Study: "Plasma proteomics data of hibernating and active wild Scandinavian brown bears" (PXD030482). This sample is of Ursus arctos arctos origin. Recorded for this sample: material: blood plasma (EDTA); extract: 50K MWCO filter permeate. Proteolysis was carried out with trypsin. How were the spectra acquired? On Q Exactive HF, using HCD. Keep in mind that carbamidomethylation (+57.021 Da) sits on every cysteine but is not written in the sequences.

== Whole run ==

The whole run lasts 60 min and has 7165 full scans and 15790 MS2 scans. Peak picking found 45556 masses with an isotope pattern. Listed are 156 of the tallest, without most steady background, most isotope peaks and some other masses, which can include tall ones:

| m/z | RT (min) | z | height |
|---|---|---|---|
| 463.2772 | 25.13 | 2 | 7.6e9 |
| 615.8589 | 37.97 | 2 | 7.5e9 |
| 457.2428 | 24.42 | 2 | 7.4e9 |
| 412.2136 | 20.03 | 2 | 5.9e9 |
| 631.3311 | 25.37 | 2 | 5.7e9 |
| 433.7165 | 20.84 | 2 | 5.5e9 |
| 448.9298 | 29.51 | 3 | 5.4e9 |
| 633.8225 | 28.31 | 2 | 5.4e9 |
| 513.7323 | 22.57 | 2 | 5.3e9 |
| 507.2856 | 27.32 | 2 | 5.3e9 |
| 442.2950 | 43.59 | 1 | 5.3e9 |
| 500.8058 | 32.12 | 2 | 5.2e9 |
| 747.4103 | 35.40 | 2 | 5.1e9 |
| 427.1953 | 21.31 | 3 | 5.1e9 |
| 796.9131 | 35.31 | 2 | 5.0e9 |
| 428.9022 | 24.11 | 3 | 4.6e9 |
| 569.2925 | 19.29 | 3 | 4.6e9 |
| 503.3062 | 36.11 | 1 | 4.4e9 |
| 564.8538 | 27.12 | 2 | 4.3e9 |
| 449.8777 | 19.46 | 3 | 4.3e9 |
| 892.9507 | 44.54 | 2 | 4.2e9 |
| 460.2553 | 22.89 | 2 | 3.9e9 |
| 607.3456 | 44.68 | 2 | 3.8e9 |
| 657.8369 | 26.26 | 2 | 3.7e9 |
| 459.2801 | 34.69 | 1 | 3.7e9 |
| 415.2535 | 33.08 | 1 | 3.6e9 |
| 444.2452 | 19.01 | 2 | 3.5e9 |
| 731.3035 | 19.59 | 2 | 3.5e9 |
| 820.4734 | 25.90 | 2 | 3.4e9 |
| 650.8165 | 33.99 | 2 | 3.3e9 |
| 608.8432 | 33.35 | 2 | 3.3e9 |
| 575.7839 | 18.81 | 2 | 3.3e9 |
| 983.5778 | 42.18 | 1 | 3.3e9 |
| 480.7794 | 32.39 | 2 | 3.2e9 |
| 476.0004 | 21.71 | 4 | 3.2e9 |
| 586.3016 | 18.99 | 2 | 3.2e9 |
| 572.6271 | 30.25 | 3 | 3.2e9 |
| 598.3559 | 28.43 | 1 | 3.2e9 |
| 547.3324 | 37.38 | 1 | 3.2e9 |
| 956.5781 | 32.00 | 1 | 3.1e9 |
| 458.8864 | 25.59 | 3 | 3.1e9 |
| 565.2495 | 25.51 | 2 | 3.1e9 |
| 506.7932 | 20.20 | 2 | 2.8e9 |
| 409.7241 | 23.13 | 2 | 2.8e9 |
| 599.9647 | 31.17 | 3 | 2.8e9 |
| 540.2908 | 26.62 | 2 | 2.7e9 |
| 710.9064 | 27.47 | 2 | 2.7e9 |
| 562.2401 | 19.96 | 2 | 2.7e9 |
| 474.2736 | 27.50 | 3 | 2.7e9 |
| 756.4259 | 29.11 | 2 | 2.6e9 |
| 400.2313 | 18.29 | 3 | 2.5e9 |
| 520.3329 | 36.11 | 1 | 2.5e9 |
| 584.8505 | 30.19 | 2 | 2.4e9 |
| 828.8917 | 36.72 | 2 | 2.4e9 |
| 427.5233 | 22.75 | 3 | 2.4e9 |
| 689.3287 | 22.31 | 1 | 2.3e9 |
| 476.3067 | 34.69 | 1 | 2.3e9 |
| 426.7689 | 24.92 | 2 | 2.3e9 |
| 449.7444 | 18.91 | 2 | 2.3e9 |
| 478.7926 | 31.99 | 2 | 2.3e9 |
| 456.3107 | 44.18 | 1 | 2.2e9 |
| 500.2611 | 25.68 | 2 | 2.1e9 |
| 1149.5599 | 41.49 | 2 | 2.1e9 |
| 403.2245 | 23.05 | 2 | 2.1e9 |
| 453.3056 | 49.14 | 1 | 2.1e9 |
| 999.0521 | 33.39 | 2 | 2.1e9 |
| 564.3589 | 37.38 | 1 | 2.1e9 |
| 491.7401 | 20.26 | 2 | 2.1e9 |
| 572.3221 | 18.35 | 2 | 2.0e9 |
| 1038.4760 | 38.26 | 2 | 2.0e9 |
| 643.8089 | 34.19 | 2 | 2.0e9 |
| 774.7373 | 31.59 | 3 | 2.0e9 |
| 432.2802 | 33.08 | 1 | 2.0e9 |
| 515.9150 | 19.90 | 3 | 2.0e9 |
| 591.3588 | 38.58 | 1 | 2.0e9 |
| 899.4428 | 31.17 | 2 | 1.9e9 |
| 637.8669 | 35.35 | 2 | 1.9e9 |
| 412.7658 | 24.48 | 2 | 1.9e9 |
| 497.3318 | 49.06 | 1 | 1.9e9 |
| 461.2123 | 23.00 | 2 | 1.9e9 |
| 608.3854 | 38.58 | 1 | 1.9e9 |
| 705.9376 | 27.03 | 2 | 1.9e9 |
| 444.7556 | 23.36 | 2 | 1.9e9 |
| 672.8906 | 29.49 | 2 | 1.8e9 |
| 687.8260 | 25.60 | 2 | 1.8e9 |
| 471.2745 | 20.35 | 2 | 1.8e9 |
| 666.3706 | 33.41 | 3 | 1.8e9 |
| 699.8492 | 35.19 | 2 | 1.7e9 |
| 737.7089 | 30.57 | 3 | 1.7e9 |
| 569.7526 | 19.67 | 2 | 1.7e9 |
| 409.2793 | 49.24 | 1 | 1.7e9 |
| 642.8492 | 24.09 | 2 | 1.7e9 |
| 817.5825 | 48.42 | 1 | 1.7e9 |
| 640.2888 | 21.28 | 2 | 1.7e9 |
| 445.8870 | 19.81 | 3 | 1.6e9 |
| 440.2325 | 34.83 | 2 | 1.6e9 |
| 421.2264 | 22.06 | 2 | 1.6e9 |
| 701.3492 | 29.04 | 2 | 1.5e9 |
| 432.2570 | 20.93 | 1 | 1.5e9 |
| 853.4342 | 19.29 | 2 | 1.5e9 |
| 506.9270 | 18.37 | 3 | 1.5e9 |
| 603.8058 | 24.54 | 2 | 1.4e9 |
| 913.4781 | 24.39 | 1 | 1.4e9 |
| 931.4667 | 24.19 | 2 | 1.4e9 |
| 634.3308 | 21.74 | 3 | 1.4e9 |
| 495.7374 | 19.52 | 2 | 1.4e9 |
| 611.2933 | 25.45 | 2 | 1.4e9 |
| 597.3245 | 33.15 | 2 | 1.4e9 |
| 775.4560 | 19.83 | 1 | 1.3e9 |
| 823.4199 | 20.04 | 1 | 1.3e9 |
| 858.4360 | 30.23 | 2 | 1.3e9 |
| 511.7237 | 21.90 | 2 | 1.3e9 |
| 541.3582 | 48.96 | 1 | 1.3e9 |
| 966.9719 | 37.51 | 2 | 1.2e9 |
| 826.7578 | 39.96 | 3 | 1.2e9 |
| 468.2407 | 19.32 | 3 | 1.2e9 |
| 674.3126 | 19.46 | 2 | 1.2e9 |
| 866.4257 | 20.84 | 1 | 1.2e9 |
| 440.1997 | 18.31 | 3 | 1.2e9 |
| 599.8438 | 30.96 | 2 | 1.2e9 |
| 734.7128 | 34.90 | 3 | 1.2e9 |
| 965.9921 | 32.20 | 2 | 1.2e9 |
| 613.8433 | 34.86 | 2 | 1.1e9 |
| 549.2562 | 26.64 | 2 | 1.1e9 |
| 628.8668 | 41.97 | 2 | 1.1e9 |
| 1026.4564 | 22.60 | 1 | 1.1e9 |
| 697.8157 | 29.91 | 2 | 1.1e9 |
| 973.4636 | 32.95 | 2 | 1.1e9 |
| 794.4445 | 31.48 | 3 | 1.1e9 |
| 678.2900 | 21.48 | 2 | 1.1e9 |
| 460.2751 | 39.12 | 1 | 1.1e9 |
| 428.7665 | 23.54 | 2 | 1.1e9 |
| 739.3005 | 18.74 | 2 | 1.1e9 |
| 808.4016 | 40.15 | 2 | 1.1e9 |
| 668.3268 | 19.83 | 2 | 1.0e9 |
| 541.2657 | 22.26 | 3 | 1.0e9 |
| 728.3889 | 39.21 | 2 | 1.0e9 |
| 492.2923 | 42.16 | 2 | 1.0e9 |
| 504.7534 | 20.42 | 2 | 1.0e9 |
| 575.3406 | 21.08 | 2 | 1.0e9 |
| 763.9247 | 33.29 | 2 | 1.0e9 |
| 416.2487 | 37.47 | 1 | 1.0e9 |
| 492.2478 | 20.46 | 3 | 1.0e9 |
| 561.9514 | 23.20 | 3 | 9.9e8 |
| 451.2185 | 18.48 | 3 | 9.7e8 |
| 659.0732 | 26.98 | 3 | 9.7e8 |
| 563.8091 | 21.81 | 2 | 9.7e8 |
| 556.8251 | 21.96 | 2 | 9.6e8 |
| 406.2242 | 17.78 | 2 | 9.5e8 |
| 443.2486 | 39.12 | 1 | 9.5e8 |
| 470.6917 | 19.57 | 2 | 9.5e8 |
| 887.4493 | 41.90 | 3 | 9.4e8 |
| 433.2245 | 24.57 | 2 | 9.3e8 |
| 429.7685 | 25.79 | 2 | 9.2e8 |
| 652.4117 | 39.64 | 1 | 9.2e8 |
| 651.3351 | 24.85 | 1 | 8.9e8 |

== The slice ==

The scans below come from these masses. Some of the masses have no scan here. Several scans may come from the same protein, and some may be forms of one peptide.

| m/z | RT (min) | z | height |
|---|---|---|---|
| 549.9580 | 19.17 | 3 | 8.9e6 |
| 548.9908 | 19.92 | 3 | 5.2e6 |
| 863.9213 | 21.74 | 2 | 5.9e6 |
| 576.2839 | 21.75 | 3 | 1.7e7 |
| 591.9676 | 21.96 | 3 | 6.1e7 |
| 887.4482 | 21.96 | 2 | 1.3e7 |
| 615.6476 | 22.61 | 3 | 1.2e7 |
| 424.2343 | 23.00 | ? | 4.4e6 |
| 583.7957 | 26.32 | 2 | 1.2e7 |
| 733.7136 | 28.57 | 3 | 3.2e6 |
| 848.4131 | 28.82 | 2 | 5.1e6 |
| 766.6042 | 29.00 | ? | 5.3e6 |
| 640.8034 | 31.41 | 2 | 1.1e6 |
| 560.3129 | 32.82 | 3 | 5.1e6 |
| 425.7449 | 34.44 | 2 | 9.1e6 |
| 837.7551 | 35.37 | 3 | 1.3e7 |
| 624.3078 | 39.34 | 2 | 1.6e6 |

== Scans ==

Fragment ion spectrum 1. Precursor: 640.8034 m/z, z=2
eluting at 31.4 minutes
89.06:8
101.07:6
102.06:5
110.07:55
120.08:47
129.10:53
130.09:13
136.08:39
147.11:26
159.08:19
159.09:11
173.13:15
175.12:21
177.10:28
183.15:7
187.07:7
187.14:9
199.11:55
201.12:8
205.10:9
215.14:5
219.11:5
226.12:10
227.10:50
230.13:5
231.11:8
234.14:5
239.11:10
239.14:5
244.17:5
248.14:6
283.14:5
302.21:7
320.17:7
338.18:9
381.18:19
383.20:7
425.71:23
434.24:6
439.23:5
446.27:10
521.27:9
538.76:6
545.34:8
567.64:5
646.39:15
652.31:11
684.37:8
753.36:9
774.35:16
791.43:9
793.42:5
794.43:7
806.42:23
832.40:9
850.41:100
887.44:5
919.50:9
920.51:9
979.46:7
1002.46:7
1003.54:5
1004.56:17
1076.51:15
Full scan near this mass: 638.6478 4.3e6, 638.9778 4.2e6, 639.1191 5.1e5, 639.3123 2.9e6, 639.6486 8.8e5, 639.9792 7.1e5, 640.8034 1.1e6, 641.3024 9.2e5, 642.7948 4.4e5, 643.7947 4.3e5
Best candidate: GFPEPTMSWTK, confident
Protein: Neural cell adhesion molecule 1 (NCAM1, A0A452S9A0, Ursus americanus)
Assigned peaks:
E immonium	102.06
F immonium	120.08
y1-H2O+	129.10
y1-NH3+	130.09
y1+	147.11
W immonium	159.09
a2+	177.10
b2+	205.10
y7++	425.71
y3+	434.24
y4+	521.27
y9++	538.76
y5+	652.31
y6+	753.36
y7-H2O+	832.40
y7+	850.41
y8+	979.46
y9+	1076.51
Probable co-eluting peptide: SLHTLFGDKLCTVASLR (3+, m/z 640.01): y1+ 175.12, b2+ 201.12, b3+ 338.18, y4+ 446.27, y5+ 545.34, y6+ 646.39, y7+ 806.42, y8+ 919.50

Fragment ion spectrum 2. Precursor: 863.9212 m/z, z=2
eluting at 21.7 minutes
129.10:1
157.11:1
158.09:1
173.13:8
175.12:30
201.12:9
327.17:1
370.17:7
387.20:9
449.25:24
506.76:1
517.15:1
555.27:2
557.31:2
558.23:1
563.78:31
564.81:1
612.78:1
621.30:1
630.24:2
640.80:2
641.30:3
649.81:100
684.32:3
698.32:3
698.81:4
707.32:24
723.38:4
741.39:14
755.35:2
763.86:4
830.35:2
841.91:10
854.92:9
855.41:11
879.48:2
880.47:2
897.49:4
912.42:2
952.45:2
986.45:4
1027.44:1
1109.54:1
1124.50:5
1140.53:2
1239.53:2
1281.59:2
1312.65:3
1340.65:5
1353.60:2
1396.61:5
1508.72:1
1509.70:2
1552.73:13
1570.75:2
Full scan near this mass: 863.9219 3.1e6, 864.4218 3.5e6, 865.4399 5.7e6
Best candidate: TVIDGDNDRPSGIPDR, leaning
Assigned peaks:
y1-H2O+	157.11
y1-NH3+	158.09
a2+	173.13
y1+	175.12
b2+	201.12
y3-NH3+	370.17
y3+	387.20
y8++	449.25
y9++	506.76
y10-NH3++	555.27
y5+	557.31
y10++	563.78
y11-NH3++	612.78
y11++	621.30
y12-H2O++	640.80
y12-NH3++	641.30
y12++	649.81
y13-H2O++	698.32
y13-NH3++	698.81
y13++	707.32
y7-H2O+	723.38
y7+	741.39
y14-NH3++	755.35
y14++	763.86
b8+	830.35
p-H2O++	854.92
p-NH3++	855.41
y8-H2O+	879.48
y8-NH3+	880.47
y8+	897.49
b9+	986.45
y10-NH3+	1109.54
y12-NH3+	1281.59
a13+	1312.65
b13+	1340.65
y13-NH3+	1396.61
y14-H2O+	1508.72
y14-NH3+	1509.70
b15+	1552.73

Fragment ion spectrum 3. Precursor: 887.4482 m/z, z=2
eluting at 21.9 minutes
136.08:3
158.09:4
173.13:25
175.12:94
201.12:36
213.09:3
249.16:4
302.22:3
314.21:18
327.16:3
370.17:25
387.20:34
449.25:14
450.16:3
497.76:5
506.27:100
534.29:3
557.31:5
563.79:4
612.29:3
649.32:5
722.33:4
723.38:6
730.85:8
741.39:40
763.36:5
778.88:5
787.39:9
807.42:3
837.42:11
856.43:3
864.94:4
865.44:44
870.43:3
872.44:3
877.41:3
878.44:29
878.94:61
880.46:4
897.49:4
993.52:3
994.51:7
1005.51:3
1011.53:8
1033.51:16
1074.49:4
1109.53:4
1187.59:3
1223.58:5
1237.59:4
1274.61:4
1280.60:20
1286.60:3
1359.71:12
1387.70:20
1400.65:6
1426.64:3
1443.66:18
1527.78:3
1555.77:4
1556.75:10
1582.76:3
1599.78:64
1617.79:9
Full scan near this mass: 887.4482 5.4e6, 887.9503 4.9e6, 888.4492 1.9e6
Best candidate: TVIYGNS[+27.9949]NRPSGIPDR, fairly confident
Protein: a variant or close relative of Ig-like domain-containing protein (A0A452TR36, Ursus maritimus)
Assigned peaks:
Y immonium	136.08
y1-NH3+	158.09
a2+	173.13
y1+	175.12
b2+	201.12
internal-PD	213.09
b3+	314.21
y3-NH3+	370.17
y3+	387.20
y8++	449.25
internal-YGNS[+27.9949]	450.16
y9-NH3++	497.76
y9++	506.27
b5+	534.29
y5+	557.31
y10++	563.79
y11-NH3++	612.29
y12++	649.32
y13-NH3++	722.33
y7-H2O+	723.38
y13++	730.85
y7+	741.39
b7+	763.36
y14-NH3++	778.88
y14++	787.39
b8+	877.41
p-H2O++	878.44
p-NH3++	878.94
y8-NH3+	880.46
y8+	897.49
y9-H2O+	993.52
y9-NH3+	994.51
a9+	1005.51
y9+	1011.53
b9+	1033.51
y10-NH3+	1109.53
y11-NH3+	1223.58
b12+	1274.61
y12-NH3+	1280.60
a13+	1359.71
b13+	1387.70
y13-NH3+	1443.66
y14-H2O+	1555.77
y14-NH3+	1556.75
b15-NH3+	1582.76
b15+	1599.78

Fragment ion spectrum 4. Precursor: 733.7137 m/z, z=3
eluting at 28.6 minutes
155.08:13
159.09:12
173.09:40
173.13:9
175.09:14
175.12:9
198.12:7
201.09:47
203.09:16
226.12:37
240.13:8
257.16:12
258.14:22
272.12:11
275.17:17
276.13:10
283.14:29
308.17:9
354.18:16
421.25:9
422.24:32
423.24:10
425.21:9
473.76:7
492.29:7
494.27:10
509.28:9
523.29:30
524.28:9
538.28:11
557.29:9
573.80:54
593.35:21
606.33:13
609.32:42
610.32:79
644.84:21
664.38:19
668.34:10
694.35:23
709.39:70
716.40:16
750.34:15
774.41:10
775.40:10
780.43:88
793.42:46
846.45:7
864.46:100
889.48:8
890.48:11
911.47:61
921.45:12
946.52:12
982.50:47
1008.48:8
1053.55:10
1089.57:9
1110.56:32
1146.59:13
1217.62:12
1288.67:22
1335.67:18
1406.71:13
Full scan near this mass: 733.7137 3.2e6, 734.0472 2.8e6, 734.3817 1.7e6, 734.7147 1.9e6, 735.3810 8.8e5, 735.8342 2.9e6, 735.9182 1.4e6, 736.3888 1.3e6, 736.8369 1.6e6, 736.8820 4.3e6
Best candidate: AEATALHVAPQGAAMAVSTFQK, confident
Protein: Complement component C8 gamma chain (C8G, A0A452QBP3, Ursus americanus)
Assigned peaks:
a2+	173.09
internal-AM-CO	175.09
internal-PQ-CO	198.12
b2+	201.09
internal-AM	203.09
internal-PQ	226.12
y2-H2O+	257.16
y2-NH3+	258.14
b3+	272.12
y2+	275.17
internal-FQ	276.13
internal-PQG	283.14
internal-HVA	308.17
internal-APQG	354.18
internal-ALHV	421.25
y3+	422.24
internal-TALH	423.24
internal-PQGAA	425.21
y4+	523.29
b6+	557.29
b12++	573.80
b13++	609.32
y5+	610.32
b14++	644.84
y13++	668.34
b7+	694.35
y6+	709.39
b8-H2O+	775.40
y7+	780.43
b8+	793.42
b9-H2O+	846.45
b9+	864.46
y8+	911.47
y9+	982.50
b11+	1089.57
y11+	1110.56
b12+	1146.59
b13+	1217.62
b14+	1288.67
y13+	1335.67
y14+	1406.71

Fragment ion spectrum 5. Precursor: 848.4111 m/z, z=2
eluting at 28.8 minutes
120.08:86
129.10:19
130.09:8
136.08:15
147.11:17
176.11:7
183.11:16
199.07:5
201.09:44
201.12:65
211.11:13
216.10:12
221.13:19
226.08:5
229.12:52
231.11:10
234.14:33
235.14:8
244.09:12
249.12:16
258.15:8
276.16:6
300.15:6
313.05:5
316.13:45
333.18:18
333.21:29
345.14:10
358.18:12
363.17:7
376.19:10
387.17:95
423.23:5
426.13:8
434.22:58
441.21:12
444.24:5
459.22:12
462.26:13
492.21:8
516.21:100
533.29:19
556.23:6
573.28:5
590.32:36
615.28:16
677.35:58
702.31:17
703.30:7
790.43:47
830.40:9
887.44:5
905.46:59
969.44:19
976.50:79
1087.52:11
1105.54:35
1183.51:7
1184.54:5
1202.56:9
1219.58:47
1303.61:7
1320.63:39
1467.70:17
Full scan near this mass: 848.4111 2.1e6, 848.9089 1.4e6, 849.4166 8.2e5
Best candidate: EVFTNEADLSGVTGEK, confident
Protein: Alpha-1-antichymotrypsin isoform X1 (SERPINA3, A0A384CNB1, Ursus maritimus)
Assigned peaks:
F immonium	120.08
y1-H2O+	129.10
y1-NH3+	130.09
y1+	147.11
internal-EA	201.09
a2+	201.12
b2-H2O+	211.11
internal-TN	216.10
internal-FT-CO	221.13
internal-NE-H2O	226.08
b2+	229.12
internal-FT-H2O	231.11
internal-NE	244.09
internal-FT	249.12
y2-H2O+	258.15
y2+	276.16
internal-ADL	300.15
y3+	333.18
internal-TNE	345.14
b3-H2O+	358.18
internal-FTN	363.17
b3+	376.19
y4+	434.22
b4-H2O+	459.22
internal-FTNE	492.21
y5+	533.29
y6+	590.32
y7+	677.35
b6-H2O+	702.31
y8+	790.43
y9-H2O+	887.44
y9+	905.46
y10+	976.50
y11-H2O+	1087.52
y11+	1105.54
y12-NH3+	1202.56
y12+	1219.58
y13-NH3+	1303.61
y13+	1320.63
y14+	1467.70

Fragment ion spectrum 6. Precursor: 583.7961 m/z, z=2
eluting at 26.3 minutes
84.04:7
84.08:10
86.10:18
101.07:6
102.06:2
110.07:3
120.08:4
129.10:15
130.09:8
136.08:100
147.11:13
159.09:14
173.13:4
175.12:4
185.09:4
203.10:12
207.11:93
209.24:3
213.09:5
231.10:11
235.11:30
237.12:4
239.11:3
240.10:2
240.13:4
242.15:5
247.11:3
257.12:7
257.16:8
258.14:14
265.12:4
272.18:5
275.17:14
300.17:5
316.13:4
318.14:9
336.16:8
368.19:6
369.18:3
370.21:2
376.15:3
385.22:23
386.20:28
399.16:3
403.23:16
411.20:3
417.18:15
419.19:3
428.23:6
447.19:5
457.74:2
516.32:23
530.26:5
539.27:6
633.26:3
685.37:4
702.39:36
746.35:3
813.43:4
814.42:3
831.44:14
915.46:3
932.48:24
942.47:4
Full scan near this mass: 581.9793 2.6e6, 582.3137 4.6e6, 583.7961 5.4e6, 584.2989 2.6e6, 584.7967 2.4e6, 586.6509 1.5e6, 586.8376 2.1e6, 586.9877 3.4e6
Best candidate: AYTQ[+0.9840]WIQQK, confident
Protein: Ig-like domain-containing protein (A0A452RK16, Ursus americanus)
Assigned peaks:
Q-NH3 immonium	84.04
K-NH3 immonium	84.08
L/I immonium	86.10
Q immonium	101.07
y1-H2O+	129.10
y1-NH3+	130.09
Y immonium	136.08
y1+	147.11
W immonium	159.09
internal-TQ[+0.9840]-CO	203.10
a2+	207.11
internal-TQ[+0.9840]-H2O	213.09
internal-TQ[+0.9840]	231.10
b2+	235.11
internal-YT-CO	237.12
internal-IQ	242.15
internal-YT-H2O	247.11
internal-QQ	257.12
y2-H2O+	257.16
y2-NH3+	258.14
internal-YT	265.12
internal-WI-CO	272.18
y2+	275.17
internal-WI	300.17
internal-Q[+0.9840]W	316.13
b3-H2O+	318.14
b3+	336.16
internal-IQQ	370.21
y3-H2O+	385.22
y3-NH3+	386.20
internal-TQ[+0.9840]W-H2O	399.16
y3+	403.23
internal-TQ[+0.9840]W	417.18
internal-WIQ	428.23
b4-H2O+	447.19
y7-H2O++	457.74
y4+	516.32
internal-TQ[+0.9840]WI	530.26
y8-H2O++	539.27
b5-H2O+	633.26
y5-NH3+	685.37
y5+	702.39
b6-H2O+	746.35
y6+	831.44
y7-NH3+	915.46
y7+	932.48

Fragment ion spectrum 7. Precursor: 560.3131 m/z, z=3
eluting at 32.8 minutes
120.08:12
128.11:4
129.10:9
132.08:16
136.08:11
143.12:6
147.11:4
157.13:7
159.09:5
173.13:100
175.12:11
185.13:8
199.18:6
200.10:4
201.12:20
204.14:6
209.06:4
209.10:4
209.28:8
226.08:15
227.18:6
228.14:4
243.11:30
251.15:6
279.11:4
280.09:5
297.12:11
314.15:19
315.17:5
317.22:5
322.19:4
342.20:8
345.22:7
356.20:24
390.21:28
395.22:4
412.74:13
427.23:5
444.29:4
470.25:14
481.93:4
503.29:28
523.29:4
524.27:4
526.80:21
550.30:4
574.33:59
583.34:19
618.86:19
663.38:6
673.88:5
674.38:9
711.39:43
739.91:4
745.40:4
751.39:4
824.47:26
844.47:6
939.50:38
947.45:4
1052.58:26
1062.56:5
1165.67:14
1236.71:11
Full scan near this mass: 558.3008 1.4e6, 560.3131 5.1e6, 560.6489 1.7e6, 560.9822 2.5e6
Best candidate: SLNQALLDLHALGSAR, confident
Protein: Ferritin (FTL, A0A452R4J7, Ursus americanus)
Assigned peaks:
internal-AL-CO	157.13
a2+	173.13
y1+	175.12
internal-AL	185.13
internal-LL-CO	199.18
internal-QA	200.10
b2+	201.12
internal-HA	209.10
internal-LL	227.18
internal-LN	228.14
internal-NQ	243.11
internal-LH	251.15
internal-NQA	314.15
b3+	315.17
internal-LHA	322.19
internal-LLD	342.20
y7++	356.20
y4+	390.21
y8++	412.74
internal-LNQA	427.23
y9++	470.25
y5+	503.29
y10++	526.80
y6+	574.33
y11++	583.34
y12++	618.86
y13-NH3++	674.38
y7+	711.39
y14++	739.91
y8+	824.47
y9+	939.50
y10+	1052.58
y11+	1165.67
y12+	1236.71

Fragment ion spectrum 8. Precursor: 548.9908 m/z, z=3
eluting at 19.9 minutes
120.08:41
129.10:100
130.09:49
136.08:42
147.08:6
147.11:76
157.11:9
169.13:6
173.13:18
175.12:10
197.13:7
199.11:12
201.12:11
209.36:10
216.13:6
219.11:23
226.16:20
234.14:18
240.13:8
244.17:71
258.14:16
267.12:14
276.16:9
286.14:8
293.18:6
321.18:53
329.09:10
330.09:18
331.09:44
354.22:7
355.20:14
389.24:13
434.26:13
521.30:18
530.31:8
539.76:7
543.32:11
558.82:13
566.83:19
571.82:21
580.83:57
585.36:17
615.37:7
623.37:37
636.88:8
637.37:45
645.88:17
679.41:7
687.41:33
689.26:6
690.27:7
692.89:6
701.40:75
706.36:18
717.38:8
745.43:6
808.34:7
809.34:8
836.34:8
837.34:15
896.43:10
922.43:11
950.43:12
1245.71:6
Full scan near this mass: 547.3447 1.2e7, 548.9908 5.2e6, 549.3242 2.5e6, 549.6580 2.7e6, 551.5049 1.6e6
Best candidate: RPPRPASPISTIQPK, fairly confident
Protein: Complement component C8 gamma chain (C8G, A0A452QBP3, Ursus americanus)
Assigned peaks:
y1-H2O+	129.10
y1-NH3+	130.09
y1+	147.11
y2-H2O+	226.16
y2+	244.17
y3-H2O+	354.22
y3-NH3+	355.20
y10++	521.30
p-NH3+++	543.32
b11-H2O++	571.82
b11++	580.83
b12++	637.37
b13-NH3++	692.89
b13++	701.40

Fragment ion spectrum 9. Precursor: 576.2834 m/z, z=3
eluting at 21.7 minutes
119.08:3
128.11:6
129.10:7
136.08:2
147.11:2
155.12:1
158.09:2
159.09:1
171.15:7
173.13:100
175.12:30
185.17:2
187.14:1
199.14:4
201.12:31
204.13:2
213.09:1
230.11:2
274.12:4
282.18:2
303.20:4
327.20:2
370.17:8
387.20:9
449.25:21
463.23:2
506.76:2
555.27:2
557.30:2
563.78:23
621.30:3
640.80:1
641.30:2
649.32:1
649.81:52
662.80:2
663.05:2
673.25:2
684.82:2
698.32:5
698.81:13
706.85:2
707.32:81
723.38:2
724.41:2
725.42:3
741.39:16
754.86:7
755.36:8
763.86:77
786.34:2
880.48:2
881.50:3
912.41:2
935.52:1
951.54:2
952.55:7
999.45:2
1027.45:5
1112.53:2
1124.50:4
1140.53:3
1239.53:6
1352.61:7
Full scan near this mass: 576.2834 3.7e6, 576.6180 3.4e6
Best candidate: TVIDGDNDRPSGIPDR, leaning
Assigned peaks:
y1-NH3+	158.09
a2+	173.13
y1+	175.12
b2+	201.12
internal-PD	213.09
y3-NH3+	370.17
y3+	387.20
y8++	449.25
y9++	506.76
y10-NH3++	555.27
y5+	557.30
y10++	563.78
y11++	621.30
y12-H2O++	640.80
y12-NH3++	641.30
y12++	649.81
y13-H2O++	698.32
y13-NH3++	698.81
y13++	707.32
y7-H2O+	723.38
y7+	741.39
y14-H2O++	754.86
y14-NH3++	755.36
y14++	763.86

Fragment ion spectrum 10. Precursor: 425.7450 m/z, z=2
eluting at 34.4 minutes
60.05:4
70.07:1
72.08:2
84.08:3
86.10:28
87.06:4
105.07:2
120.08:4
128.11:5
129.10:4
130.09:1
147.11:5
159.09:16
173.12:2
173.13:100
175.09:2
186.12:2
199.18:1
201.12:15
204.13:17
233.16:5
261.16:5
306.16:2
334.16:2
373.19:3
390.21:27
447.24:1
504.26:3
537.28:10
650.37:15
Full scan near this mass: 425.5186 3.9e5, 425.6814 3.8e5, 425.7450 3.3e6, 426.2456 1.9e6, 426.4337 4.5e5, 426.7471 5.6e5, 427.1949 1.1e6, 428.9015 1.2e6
Best candidate: SILFWGK, confident
Protein: Alpha-1-antichymotrypsin isoform X1 (SERPINA3, A0A384CNB1, Ursus maritimus)
Assigned peaks:
a1+	60.05
K-NH3 immonium	84.08
L/I immonium	86.10
F immonium	120.08
y1-H2O+	129.10
y1-NH3+	130.09
y1+	147.11
W immonium	159.09
a2+	173.13
y2-H2O+	186.12
b2+	201.12
y2+	204.13
internal-LF-CO	233.16
internal-LF	261.16
internal-FW-CO	306.16
internal-FW	334.16
y3-NH3+	373.19
y3+	390.21
internal-LFW	447.24
internal-LFWG	504.26
y4+	537.28
y5+	650.37

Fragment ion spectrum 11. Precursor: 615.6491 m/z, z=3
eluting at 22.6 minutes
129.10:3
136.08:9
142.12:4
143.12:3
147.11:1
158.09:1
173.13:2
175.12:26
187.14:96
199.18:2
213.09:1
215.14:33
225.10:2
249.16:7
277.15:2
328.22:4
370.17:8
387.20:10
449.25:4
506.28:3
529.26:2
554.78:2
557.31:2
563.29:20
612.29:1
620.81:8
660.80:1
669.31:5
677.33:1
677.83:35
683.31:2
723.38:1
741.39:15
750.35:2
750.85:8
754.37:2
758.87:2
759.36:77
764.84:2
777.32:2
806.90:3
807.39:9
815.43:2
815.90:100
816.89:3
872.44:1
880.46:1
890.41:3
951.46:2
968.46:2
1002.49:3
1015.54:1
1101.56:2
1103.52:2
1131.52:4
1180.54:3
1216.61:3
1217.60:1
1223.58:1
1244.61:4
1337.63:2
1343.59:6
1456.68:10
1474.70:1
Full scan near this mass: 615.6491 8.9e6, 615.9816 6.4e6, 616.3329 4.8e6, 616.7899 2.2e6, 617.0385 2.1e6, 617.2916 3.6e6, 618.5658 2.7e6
Best candidate: TIIYNN[+0.9840]NNRPSGIPDR, fairly confident
Protein: a variant or close relative of Ig-like domain-containing protein (A0A452TR36, Ursus maritimus)
Assigned peaks:
Y immonium	136.08
y1-NH3+	158.09
y1+	175.12
a2+	187.14
internal-PD	213.09
b2+	215.14
internal-IY-CO	249.16
internal-IY	277.15
b3+	328.22
y3-NH3+	370.17
y3+	387.20
y8++	449.25
y9++	506.28
y10-NH3++	554.78
y5+	557.31
y10++	563.29
y11-NH3++	612.29
y11++	620.81
y12-NH3++	669.31
y12++	677.83
y7-H2O+	723.38
y7+	741.39
y13-H2O++	750.35
y13-NH3++	750.85
y13++	759.36
y14-H2O++	806.90
y14-NH3++	807.39
y14++	815.90
y15++	872.44
y8-NH3+	880.46
y11-NH3+	1223.58
y12-NH3+	1337.63

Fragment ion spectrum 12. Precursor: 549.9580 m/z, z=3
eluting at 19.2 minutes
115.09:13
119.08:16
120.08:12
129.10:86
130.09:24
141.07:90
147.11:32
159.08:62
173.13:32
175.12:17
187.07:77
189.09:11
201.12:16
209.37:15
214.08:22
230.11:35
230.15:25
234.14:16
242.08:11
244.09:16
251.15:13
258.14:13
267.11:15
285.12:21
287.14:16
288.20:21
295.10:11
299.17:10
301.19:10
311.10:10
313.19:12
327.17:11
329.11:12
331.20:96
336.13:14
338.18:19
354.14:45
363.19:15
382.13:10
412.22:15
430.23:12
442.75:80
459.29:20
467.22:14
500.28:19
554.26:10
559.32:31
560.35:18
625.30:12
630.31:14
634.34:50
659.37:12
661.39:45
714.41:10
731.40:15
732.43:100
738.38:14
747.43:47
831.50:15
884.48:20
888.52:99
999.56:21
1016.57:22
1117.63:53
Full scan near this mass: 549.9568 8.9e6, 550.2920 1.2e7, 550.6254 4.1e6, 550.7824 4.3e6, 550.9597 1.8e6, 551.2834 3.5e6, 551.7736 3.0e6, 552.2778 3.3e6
Best candidate: ADGSSITQGVATTKPSK, leaning
Assigned peaks:
y1-H2O+	129.10
y1-NH3+	130.09
y1+	147.11
a2+	159.08
internal-SI-CO	173.13
b2+	187.07
internal-SI	201.12
internal-TQ	230.11
y4++	230.15
y2+	234.14
b3+	244.09
internal-TQG	287.14
y3-H2O+	313.19
y3+	331.20
internal-SITQ	430.23
y4+	459.29
y10-NH3++	500.28
y11++	559.32
y5+	560.35
y13++	659.37
y6+	661.39
y7-H2O+	714.41
y15++	731.40
y7+	732.43
y8+	831.50
y9+	888.52
y10-NH3+	999.56
y10+	1016.57
y11+	1117.63

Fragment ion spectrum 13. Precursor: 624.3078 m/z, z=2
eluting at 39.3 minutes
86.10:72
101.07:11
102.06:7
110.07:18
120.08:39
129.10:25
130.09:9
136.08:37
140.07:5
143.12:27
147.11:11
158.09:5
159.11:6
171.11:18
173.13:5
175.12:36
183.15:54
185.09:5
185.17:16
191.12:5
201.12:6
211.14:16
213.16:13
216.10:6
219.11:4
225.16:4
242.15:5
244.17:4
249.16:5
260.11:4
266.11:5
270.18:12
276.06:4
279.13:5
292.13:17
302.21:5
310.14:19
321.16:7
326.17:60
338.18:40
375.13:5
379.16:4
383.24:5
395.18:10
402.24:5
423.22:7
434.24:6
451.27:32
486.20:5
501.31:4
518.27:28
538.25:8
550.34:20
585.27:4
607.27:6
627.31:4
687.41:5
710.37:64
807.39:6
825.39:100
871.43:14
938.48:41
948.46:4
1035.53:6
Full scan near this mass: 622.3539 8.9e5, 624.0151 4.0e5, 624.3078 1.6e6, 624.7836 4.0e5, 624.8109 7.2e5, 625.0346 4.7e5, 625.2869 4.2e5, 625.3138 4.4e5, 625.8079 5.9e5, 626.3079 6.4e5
Best candidate: [-17.0265]-QTPLDCVLYR, confident
Protein: Melanocyte protein PMEL (PMEL, A0A384DTI9, Ursus maritimus)
Assigned peaks:
L/I immonium	86.10
Q immonium	101.07
Y immonium	136.08
y1-NH3+	158.09
y1+	175.12
internal-PL-CO	183.15
a2+	185.09
internal-VL-CO	185.17
internal-PL	211.14
internal-VL	213.16
internal-CV	260.11
internal-DC	276.06
b3-H2O+	292.13
b3+	310.14
y2-NH3+	321.16
internal-PLD	326.17
y2+	338.18
internal-DCV	375.13
b4+	423.22
y3-NH3+	434.24
y3+	451.27
internal-PLDC	486.20
y8++	518.27
b5+	538.25
y4+	550.34
internal-PLDCV	585.27
y5+	710.37
y6-H2O+	807.39
y6+	825.39
y7+	938.48
y8+	1035.53

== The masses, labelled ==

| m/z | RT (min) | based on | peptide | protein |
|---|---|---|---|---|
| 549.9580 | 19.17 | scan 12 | ADGSSITQGVATTKPSK (uncertain) | - |
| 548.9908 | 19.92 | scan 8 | RPPRPASPISTIQPK | C8G |
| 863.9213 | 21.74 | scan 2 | TVIDGDNDRPSGIPDR (uncertain) | - |
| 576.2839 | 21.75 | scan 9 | TVIDGDNDRPSGIPDR (uncertain) | - |
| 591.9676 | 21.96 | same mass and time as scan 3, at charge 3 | TVIYGNS[+27.9949]NRPSGIPDR | a variant or close relative of Ig-like domain-containing protein (A0A452TR36) |
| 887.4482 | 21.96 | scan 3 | TVIYGNS[+27.9949]NRPSGIPDR | a variant or close relative of Ig-like domain-containing protein (A0A452TR36) |
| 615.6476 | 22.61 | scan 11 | TIIYNN[+0.9840]NNRPSGIPDR | a variant or close relative of Ig-like domain-containing protein (A0A452TR36) |
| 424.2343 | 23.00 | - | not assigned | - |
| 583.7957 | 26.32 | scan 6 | AYTQ[+0.9840]WIQQK | Ig-like domain-containing protein (A0A452RK16) |
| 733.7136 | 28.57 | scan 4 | AEATALHVAPQGAAMAVSTFQK | C8G |
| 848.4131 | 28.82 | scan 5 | EVFTNEADLSGVTGEK | SERPINA3 |
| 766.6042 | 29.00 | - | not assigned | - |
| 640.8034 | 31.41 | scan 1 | GFPEPTMSWTK | NCAM1 |
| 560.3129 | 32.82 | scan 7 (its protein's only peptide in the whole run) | SLNQALLDLHALGSAR | FTL (rests on one peptide) |
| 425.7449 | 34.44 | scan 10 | SILFWGK | SERPINA3 |
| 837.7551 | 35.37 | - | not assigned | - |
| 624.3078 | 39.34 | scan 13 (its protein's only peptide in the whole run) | [-17.0265]-QTPLDCVLYR | PMEL (rests on one peptide) |

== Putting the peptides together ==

- Scans 3 and 11: 2 peptides of Ig-like domain-containing protein (A0A452TR36, Ursus maritimus) or of its close relatives.
- Scans 4 and 8: 2 peptides of Complement component C8 gamma chain (C8G, A0A452QBP3, Ursus americanus). These scans cover residues 140-154 and 185-206 of its 317 residues.
- Scans 5 and 10: 2 peptides of Alpha-1-antichymotrypsin isoform X1 (SERPINA3, A0A384CNB1, Ursus maritimus). These scans cover residues 404-419 and 479-485 of its 492 residues.